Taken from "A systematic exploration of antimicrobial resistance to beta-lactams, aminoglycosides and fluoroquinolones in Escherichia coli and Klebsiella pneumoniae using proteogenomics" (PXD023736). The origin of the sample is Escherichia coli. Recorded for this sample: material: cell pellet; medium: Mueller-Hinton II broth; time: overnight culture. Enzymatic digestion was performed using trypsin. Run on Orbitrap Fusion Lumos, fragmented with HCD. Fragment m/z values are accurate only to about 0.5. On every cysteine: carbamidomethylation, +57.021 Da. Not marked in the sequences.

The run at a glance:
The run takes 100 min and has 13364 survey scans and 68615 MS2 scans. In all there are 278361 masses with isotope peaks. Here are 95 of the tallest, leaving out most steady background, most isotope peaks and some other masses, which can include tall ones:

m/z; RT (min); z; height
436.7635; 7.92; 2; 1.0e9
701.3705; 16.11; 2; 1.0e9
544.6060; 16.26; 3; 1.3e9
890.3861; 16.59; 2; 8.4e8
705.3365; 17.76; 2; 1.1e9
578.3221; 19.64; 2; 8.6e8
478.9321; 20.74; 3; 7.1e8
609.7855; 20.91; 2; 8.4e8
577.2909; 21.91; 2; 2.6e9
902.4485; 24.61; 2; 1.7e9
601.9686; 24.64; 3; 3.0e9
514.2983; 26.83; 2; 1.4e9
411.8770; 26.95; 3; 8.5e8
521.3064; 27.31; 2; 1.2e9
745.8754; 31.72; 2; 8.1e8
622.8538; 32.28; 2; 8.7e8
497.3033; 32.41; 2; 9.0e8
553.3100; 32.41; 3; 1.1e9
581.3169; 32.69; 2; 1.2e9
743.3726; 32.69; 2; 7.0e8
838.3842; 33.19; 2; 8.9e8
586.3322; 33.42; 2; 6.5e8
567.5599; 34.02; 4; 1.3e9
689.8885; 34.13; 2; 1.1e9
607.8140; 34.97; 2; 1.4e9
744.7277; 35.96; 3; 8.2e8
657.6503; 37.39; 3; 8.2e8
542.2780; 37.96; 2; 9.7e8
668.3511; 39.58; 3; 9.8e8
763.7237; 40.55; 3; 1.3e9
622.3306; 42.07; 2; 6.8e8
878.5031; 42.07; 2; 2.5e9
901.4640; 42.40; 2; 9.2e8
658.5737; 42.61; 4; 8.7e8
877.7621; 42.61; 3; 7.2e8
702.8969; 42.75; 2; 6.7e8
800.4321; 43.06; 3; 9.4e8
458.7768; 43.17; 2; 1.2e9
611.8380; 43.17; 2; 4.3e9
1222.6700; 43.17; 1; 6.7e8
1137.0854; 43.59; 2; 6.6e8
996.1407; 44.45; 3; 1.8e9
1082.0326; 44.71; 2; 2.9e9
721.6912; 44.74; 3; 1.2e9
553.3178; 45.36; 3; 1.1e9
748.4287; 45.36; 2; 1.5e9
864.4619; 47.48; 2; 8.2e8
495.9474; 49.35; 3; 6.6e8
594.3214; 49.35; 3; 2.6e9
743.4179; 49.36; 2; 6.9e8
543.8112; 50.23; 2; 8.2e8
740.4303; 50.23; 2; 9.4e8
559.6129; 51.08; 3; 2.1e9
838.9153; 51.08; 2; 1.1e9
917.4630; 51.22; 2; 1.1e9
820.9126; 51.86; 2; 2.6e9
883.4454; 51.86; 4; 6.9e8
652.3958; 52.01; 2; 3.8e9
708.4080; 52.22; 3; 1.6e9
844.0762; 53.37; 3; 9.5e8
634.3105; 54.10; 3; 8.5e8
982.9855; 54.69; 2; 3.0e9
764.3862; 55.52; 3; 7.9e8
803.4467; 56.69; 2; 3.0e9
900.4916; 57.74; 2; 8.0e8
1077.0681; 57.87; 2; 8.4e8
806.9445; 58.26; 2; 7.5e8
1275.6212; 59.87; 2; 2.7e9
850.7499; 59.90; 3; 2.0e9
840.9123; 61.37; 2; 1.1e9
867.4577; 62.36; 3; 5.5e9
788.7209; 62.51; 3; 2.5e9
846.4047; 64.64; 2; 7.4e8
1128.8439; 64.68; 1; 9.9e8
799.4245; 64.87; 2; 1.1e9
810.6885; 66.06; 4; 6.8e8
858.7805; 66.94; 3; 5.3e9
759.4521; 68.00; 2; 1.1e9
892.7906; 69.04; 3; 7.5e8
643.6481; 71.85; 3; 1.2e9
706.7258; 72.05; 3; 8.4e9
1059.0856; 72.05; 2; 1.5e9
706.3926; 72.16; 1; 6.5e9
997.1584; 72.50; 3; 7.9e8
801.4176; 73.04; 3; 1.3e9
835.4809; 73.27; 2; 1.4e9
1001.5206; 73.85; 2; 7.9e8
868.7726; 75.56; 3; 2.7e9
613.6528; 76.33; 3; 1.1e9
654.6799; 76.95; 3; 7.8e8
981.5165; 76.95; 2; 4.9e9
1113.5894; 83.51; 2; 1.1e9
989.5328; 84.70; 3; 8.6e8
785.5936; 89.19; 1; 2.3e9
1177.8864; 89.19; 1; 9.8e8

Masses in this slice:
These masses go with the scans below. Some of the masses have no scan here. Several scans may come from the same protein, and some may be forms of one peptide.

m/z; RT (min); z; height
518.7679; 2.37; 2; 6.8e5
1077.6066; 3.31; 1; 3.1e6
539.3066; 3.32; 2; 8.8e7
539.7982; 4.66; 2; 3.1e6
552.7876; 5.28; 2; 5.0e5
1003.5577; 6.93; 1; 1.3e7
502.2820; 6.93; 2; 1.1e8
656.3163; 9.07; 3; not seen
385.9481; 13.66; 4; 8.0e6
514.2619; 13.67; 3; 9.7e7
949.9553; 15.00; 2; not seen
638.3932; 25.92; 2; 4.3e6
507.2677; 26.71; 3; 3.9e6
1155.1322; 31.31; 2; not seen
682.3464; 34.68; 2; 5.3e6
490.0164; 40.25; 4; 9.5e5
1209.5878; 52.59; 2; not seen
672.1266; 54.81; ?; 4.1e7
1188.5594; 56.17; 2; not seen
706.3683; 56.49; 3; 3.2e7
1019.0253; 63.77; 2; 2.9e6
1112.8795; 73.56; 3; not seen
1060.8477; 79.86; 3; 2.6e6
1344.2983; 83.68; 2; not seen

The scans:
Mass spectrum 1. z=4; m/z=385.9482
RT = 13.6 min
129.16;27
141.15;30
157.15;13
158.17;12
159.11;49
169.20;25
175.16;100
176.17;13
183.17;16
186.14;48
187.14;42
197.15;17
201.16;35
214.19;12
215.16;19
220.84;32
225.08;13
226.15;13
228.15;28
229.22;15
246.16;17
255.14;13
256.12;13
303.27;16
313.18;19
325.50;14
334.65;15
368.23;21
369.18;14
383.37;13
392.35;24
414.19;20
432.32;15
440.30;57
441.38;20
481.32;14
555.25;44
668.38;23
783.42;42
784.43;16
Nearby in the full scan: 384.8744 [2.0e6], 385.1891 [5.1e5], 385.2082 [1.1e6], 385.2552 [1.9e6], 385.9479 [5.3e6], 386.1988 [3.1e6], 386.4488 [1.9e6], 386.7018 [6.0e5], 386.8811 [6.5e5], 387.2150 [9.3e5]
Putative peptide: DASGTINVDIDHKR - 99%
Ion assignments:
175.16,y1
440.30,y3
159.11,a2
555.25,y4 or y9^2
783.42,y6
220.84,y3^2
392.35,y6^2
668.38,y5
414.19,b5-18
441.38,y3 isotope
313.18,b4-18
246.16,a3
303.27,y2
784.43,y6 isotope
432.32,b5
256.12,b3-18
157.15,y1-18

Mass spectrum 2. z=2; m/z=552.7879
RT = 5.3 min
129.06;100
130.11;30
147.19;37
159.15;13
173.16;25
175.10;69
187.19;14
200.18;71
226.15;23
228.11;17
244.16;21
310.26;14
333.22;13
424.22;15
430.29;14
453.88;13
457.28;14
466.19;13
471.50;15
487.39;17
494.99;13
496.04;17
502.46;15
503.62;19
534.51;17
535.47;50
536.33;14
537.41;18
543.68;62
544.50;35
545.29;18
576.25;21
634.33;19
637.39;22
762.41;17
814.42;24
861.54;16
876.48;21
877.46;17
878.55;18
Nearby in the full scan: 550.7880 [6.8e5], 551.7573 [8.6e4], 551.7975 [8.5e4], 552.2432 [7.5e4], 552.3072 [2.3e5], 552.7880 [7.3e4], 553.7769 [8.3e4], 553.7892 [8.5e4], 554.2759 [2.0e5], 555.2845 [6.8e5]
Putative peptide: DKVKGEWDK - 99%
Ion assignments:
129.06,y1-18
543.68,prec-18^2
147.19,y1
226.15,b2-18
244.16,b2
634.33,y5
762.41,y6
861.54,y7
430.29,y3-18
159.15,imm W

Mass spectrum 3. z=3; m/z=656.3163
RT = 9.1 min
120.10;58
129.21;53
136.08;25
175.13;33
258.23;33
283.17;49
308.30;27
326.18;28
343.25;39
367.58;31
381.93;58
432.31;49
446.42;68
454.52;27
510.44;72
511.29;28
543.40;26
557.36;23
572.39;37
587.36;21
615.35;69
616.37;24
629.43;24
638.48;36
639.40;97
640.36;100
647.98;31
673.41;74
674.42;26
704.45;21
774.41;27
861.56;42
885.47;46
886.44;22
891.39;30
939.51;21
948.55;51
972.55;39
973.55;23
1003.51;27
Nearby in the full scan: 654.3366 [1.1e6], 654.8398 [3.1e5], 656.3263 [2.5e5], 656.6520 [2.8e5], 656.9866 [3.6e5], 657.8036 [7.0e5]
Putative peptide: TGRYHFEQSSTTTQPAR - 99%
Ion assignments:
673.41,y6
510.44,b8^2
615.35,b5
446.42,b7^2
381.93,b6^2
120.10,imm F
948.55,y9
432.31,b11^3
861.56,b15^2 or y8
343.25,y3
572.39,y5
175.13,y1
647.98,b11^2
891.39,b7
326.18,y3-17
308.30,b5^2
774.41,y7
674.42,y6 isotope
136.08,imm Y
616.37,b5 isotope
587.36,a5

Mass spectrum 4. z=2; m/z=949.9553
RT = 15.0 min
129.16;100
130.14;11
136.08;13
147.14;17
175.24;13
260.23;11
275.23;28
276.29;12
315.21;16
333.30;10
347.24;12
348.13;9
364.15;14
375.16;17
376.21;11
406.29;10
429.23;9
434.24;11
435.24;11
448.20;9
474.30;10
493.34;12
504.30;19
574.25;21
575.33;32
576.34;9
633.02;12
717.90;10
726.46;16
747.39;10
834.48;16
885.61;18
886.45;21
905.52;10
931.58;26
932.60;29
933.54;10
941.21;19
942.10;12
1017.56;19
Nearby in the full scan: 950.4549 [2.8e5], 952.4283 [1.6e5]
Putative peptide: SGSTDQAVRDQFNSMKK - 99%
Ion assignments:
129.16,y1-18
275.23,y2
941.21,prec-18^2
1017.56,b10
147.14,y1
315.21,b4-18
834.48,y14^2
726.46,y12^2
493.34,y4
333.30,b4
406.29,y3
448.20,b5

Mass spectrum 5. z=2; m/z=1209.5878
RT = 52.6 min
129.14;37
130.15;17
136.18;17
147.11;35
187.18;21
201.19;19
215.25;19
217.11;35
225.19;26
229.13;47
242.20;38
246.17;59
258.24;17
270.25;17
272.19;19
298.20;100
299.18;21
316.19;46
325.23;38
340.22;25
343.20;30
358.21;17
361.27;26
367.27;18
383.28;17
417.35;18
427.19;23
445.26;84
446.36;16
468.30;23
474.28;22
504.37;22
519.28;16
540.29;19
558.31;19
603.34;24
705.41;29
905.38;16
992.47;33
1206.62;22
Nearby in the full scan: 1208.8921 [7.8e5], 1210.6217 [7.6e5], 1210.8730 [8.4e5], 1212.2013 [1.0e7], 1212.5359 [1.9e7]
Putative peptide: DTVEIQGEVDKDWNSVEIDVK - 90%
Ion assignments:
298.20,b3-18
445.26,b4
246.17,y2
229.13,y2-17
316.19,b3
129.14,y1-18
147.11,y1
217.11,b2
343.20,y3-18
361.27,y3
603.34,y5
427.19,b4-18
474.28,y4
558.31,b5
540.29,b5-18
446.36,b4 isotope

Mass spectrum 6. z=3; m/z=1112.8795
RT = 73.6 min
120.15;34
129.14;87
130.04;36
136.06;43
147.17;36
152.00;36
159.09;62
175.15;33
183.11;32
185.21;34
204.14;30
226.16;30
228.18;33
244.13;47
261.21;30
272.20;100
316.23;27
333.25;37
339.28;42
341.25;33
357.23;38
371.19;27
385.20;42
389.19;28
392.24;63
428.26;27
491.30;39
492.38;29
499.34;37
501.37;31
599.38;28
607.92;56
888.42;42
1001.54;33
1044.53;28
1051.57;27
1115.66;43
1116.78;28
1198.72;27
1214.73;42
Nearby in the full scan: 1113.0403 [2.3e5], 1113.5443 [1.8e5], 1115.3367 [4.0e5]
Putative peptide: RLDTLCELNVMEQVYNLGHSTIMQSAWK - 90%
Ion assignments:
129.14,a1 or y1-18
159.09,imm W
607.92,b10^2
136.06,imm Y
1115.66,b9
1214.73,b10
888.42,b7
385.20,b3
491.30,y4
357.23,a3
333.25,y2
147.17,y1
1001.54,b8
501.37,b8^2
599.38,b5
1116.78,b9 isotope
371.19,b6-18^2
1051.57,y9
316.23,y2-17

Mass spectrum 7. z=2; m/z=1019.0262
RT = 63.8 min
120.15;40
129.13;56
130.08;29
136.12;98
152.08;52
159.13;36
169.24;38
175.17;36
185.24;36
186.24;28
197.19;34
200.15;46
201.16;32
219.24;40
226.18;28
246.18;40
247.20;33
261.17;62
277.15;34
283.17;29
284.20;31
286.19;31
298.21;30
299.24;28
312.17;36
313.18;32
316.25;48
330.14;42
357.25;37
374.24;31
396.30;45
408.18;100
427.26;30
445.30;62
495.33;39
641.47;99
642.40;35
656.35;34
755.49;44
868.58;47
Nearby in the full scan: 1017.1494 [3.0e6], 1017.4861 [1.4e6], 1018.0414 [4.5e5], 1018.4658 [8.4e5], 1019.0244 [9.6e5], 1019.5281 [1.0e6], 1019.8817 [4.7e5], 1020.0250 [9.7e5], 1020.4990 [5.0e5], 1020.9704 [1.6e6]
Putative peptide: MEM[+15.9949]VSFSELVLNPVAQVK - 55% or M[+15.9949]EMVSFSELVLNPVAQVK - 30%
Ion assignments under the best match:
408.18,b3
641.47,y6
445.30,y4
261.17,b2
129.13,y1-18
868.58,y8
755.49,y7
246.18,y2
120.15,imm F
642.40,y6 isotope
374.24,y3
427.26,y4-18

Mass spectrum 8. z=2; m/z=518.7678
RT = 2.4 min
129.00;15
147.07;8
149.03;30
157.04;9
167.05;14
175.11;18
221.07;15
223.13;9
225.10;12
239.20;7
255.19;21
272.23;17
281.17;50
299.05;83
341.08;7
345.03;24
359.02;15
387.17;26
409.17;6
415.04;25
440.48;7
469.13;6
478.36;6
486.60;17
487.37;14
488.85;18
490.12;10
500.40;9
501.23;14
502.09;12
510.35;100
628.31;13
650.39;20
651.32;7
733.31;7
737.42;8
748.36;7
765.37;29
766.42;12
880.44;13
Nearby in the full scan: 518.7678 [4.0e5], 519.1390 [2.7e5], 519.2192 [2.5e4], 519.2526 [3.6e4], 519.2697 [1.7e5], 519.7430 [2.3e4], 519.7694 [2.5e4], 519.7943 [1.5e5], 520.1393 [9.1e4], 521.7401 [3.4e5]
Putative peptide: RDDLQHPR - 99%
Ion assignments:
765.37,y6 or b6
387.17,b3
255.19,y2-17 or b2-17
650.39,y5
175.11,y1
272.23,y2 or b2
129.00,a1
628.31,b5
880.44,y7
500.40,b4
157.04,y1-18
737.42,a6
651.32,y5 isotope
409.17,y3

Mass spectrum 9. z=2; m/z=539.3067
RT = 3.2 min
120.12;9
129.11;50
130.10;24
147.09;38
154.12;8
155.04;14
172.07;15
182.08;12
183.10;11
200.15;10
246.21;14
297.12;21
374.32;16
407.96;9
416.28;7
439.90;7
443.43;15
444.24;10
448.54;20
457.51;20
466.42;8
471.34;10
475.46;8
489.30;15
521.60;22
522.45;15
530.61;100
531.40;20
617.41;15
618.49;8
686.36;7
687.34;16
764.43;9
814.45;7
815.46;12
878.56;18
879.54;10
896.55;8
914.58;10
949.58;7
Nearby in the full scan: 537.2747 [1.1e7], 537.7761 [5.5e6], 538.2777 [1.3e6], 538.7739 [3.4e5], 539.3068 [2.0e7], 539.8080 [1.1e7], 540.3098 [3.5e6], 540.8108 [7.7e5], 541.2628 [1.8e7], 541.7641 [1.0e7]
Putative peptide: QANFKDKVK - 99%
Ion assignments:
530.61,prec-18^2
129.11,y1-18
147.09,y1
297.12,b3-17
878.56,y7
687.34,b6-17
374.32,y3
489.30,y4
617.41,y5
172.07,a2
246.21,y2
182.08,b2-18
815.46,b7-17
914.58,b8-17
471.34,y4-18
879.54,y7 isotope
200.15,b2
764.43,y6
120.12,imm F
466.42,b8^2 or y8-18^2
618.49,y5 isotope
475.46,y8^2
439.90,y7^2
686.36,b6-18
814.45,b7-18
949.58,y8

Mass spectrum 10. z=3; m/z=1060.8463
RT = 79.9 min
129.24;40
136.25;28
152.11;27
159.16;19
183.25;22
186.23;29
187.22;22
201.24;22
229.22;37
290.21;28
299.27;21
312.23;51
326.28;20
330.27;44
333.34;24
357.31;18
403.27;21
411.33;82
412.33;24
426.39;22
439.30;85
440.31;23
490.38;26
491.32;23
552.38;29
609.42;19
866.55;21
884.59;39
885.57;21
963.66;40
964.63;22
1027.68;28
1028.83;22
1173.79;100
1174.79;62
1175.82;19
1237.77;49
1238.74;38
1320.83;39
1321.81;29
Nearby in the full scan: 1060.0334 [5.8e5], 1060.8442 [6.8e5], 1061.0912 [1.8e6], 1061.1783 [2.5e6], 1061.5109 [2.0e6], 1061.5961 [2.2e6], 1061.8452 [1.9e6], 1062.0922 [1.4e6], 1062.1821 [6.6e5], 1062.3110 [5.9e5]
Putative peptide: LDTLCELNVMEQVYNLGHSTIMQSAWK - 60%
Ion assignments:
312.23,b3-18
330.27,b3
129.24,y1-18
229.22,b2
136.25,imm Y
333.34,y2
201.24,a2
159.16,imm W

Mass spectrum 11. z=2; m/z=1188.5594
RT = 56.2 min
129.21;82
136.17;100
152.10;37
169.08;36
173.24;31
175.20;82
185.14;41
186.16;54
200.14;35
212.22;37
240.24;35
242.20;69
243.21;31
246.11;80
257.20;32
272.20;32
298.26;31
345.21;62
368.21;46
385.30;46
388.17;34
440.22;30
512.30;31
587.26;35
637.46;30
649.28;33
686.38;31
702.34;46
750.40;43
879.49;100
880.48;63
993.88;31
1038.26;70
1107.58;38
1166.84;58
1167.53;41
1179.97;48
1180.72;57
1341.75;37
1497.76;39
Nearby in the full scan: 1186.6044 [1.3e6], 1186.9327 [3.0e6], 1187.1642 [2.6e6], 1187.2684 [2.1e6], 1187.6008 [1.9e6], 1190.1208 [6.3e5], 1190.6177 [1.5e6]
Putative peptide: TAEERDGYIAYIDELYNANR - 99%
Ion assignments:
879.49,y7
136.17,imm Y
175.20,y1
1038.26,y17^2
880.48,y7 isotope
1179.97,prec-18^2
702.34,b6
750.40,y6
1497.76,b13
1107.58,y9
1341.75,y11
587.26,b5
173.24,b2
637.46,y5

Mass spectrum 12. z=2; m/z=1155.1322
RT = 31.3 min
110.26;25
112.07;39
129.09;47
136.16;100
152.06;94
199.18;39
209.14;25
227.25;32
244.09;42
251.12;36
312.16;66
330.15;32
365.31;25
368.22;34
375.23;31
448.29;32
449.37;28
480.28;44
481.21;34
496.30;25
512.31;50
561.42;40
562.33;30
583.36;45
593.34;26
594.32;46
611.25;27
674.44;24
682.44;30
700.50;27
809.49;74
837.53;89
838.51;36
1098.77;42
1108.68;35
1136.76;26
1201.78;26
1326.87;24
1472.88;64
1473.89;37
Putative peptide: LIDKTEHPGPLPETVVAHLDK - 99%
Ion assignments:
837.53,b7
809.49,a7
1472.88,y14
512.31,y4
129.09,y1-18
583.36,y5
1098.77,y20^2
199.18,a2
1473.89,y14 isotope
838.51,b7 isotope
1108.68,y10
227.25,b2
375.23,y3
682.44,y6
611.25,y11^2
700.50,b6
1201.78,b11
110.26,imm H
209.14,b2-18

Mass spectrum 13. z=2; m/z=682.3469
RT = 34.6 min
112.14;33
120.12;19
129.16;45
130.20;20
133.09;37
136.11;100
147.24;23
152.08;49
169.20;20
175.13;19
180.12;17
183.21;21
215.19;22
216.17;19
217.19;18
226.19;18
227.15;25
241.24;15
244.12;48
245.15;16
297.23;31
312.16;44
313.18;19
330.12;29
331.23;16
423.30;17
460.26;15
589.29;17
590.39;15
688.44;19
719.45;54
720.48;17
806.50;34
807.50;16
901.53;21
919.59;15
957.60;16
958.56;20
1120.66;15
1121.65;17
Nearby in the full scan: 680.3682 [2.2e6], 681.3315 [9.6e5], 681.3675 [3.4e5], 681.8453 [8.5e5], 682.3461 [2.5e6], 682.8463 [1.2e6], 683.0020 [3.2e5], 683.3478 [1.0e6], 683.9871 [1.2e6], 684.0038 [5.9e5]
Putative peptide: DQSNLSPAQYLK - 99%
Ion assignments:
136.11,imm Y
719.45,y6
244.12,b2
129.16,y1-18
806.50,y7
227.15,b2-17
147.24,y1
901.53,y8-18
226.19,b2-18
423.30,y3
720.48,y6 isotope
807.50,y7 isotope
1120.66,y10
919.59,y8
460.26,y8^2

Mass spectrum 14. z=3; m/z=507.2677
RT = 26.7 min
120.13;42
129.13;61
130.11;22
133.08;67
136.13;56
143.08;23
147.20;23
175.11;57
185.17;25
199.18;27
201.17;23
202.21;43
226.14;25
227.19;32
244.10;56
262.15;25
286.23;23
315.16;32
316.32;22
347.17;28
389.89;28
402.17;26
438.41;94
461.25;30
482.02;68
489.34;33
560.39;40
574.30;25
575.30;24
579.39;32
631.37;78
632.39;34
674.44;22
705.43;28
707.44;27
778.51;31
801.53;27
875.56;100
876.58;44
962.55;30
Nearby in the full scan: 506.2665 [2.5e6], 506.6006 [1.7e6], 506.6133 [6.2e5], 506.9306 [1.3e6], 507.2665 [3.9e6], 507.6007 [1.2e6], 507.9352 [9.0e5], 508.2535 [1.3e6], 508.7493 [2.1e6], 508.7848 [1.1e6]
Relative to scan 13, this peptide measures about 156.10 Da heavier. Shared peaks include that scan's b2. Moved by the same mass: that scan's y3 to 579.39 (y4 here), y6 to 875.56 (y7 here), y7 to 962.55 (y8 here).
Putative peptide: DQSNLSPAQYLKR - 99%
Ion assignments:
875.56,y7
438.41,y7^2
482.02,y8^2
175.11,y1
136.13,imm Y
244.10,b2
876.58,y7 isotope
579.39,y4
778.51,y6
962.55,y8
389.89,y6^2
707.44,y5
226.14,b2-18
286.23,y2-17

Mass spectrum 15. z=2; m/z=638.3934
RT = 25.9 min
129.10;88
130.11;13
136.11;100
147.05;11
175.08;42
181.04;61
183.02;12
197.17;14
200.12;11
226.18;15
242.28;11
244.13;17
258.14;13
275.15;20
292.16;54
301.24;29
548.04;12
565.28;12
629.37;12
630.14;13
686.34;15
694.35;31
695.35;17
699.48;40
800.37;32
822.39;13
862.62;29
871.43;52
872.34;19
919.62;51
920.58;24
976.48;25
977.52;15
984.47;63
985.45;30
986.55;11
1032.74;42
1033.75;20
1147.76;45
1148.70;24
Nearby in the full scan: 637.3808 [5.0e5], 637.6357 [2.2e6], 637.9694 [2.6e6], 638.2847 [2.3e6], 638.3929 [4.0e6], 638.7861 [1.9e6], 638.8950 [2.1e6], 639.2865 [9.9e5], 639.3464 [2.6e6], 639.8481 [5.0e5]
Putative peptide: KDLGYGLLLKR - 99%
Ion assignments:
136.11,imm Y
919.62,y8
1147.76,y10
175.08,y1
1032.74,y9
699.48,y6
862.62,y7
1148.70,y10 isotope
920.58,y8 isotope
1033.75,y9 isotope
244.13,b2
226.18,b2-18
629.37,prec-18^2

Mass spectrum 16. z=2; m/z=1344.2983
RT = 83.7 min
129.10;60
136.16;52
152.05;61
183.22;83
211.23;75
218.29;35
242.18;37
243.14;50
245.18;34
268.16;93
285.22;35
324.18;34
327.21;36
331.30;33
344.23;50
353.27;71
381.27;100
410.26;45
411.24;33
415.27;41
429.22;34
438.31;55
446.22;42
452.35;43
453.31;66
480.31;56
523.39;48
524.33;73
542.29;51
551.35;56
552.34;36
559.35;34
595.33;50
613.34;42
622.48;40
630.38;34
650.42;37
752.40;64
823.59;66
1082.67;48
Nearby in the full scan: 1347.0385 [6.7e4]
Putative peptide: GLPLGLVTNKPTPFVAPLLEALDIAK - 90%
Ion assignments:
381.27,b4
268.16,b3
353.27,a4
129.10,y1-18
551.35,b6
438.31,b5
1082.67,y10
523.39,a6
446.22,y4
622.48,a7
650.42,b7
218.29,y2
630.38,y6
559.35,y5
331.30,y3

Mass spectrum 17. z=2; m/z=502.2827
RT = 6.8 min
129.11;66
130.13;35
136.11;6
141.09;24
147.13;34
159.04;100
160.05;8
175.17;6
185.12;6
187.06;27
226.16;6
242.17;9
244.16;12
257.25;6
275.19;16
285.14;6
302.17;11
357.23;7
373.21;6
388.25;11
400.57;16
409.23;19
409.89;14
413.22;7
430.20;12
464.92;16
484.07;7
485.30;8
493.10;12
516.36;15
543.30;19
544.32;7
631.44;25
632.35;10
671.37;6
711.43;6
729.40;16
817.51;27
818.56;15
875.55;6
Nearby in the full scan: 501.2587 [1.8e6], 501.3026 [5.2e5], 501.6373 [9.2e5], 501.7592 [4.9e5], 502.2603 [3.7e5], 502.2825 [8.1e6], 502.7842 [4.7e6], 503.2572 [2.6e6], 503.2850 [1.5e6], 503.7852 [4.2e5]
Putative peptide: GEWDKIKK - 99%
Ion assignments:
129.11,y1-18
147.13,y1
817.51,y6
187.06,b2
631.44,y5
409.23,y6^2
729.40,b6
275.19,y2
464.92,y7-18^2
818.56,y6 isotope
516.36,y4
493.10,prec-18^2
388.25,y3
632.35,y5 isotope
257.25,y2-18
711.43,b6-18
373.21,b3

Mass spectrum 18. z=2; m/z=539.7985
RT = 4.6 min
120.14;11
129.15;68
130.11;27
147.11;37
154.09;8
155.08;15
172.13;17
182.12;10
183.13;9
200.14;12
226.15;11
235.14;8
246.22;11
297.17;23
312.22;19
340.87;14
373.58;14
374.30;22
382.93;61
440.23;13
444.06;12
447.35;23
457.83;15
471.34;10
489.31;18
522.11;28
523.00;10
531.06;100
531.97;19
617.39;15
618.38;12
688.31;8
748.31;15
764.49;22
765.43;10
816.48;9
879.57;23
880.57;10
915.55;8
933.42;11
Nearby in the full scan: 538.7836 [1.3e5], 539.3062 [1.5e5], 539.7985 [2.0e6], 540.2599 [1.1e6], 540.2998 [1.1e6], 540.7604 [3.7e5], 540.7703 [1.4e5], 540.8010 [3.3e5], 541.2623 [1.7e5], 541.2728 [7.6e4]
Compared with scan 9, the neutral mass is about 0.98 Da heavier. The peaks in common include that scan's b2, y1, y2, y3, y4, y5, y6 and y7^2.
Putative peptide: QAN[+0.9840]FKDKVK - 95%
Ion assignments:
531.06,prec-18^2
129.15,y1-18
382.93,y6^2
147.11,y1
879.57,y7
297.17,b3-18
374.30,y3
764.49,y6
489.31,y4
172.13,a2
617.39,y5
440.23,y7^2
200.14,b2
246.22,y2
120.14,imm F
182.12,b2-18
765.43,y6 isotope
471.34,y4-18
880.57,y7 isotope
816.48,b7-17
915.55,b8-17
688.31,b6-17

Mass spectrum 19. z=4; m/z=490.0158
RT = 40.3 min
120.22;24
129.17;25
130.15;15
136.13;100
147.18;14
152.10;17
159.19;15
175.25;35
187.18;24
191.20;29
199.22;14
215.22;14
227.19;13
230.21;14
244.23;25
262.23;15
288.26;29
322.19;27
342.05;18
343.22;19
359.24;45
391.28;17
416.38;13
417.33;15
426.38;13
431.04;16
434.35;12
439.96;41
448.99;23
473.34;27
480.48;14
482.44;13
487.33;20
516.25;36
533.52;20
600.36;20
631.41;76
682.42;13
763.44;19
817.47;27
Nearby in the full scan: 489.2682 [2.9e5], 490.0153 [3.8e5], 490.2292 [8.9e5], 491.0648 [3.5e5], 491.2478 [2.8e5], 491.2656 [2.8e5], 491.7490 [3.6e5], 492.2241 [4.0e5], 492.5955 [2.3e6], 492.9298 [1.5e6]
Putative peptide: RHGVTMLTLGQYLQPSR - 99%
Ion assignments:
136.13,imm Y
359.24,y3
439.96,b8-18^2
175.25,y1
129.17,a1
244.23,y4^2 or y2-18
448.99,b8^2
487.33,y4
600.36,y5
763.44,y6
262.23,y2
682.42,b6

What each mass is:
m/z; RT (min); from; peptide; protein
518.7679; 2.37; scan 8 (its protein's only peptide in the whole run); RDDLQHPR; fdhD (rests on one peptide)
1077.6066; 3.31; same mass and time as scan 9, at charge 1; QANFKDKVK; hdeA
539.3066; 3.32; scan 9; QANFKDKVK; hdeA
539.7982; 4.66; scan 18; QAN[+0.9840]FKDKVK; hdeA
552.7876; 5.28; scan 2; DKVKGEWDK; hdeA
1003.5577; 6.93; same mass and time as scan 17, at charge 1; GEWDKIKK; hdeA
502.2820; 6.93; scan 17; GEWDKIKK; hdeA
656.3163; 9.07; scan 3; TGRYHFEQSSTTTQPAR; cydA
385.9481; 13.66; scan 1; DASGTINVDIDHKR; ygiW
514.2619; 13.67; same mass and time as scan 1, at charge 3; DASGTINVDIDHKR; ygiW
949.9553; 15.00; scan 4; SGSTDQAVRDQFNSMKK; cydA
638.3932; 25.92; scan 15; KDLGYGLLLKR; cydA
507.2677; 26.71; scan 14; DQSNLSPAQYLKR; ydiH
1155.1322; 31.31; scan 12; LIDKTEHPGPLPETVVAHLDK; speD
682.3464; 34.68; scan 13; DQSNLSPAQYLK; ydiH
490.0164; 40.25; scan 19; RHGVTMLTLGQYLQPSR; lipA
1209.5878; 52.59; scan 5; DTVEIQGEVDKDWNSVEIDVK; ygiW
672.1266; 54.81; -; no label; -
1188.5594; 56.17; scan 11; TAEERDGYIAYIDELYNANR; speD
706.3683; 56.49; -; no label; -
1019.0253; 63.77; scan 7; MEM[+15.9949]VSFSELVLNPVAQVK (site uncertain); cydA
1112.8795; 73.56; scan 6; RLDTLCELNVMEQVYNLGHSTIMQSAWK; can
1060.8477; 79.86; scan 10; LDTLCELNVMEQVYNLGHSTIMQSAWK (uncertain); can, if the peptide is right
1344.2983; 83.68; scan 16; GLPLGLVTNKPTPFVAPLLEALDIAK; gph

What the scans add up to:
- Scans 1 and 5: 2 peptides of Protein YgiW (ygiW, P0ADU6). These scans cover residues 80-93 and 103-123 of its 130 residues.
- Scans 2, 9, 17 and 18: 3 peptides of Acid stress chaperone HdeA (hdeA, P0AET0). These scans cover residues 92-108 of its 110 residues.
- Scans 3, 4, 7 and 15: 4 peptides of Cytochrome bd-I ubiquinol oxidase subunit 1 (cydA, P0ABJ9). These scans cover residues 166-183, 333-359 and 506-522 of its 522 residues.
- Scans 11 and 12: 2 peptides of S-adenosylmethionine decarboxylase proenzyme (speD, P0A7F7). These scans cover residues 28-47 and 91-111 of its 264 residues.
- Scans 13 and 14: 2 peptides of Uncharacterized protein YdiH (ydiH, P64477). These scans cover residues 18-30 of its 62 residues.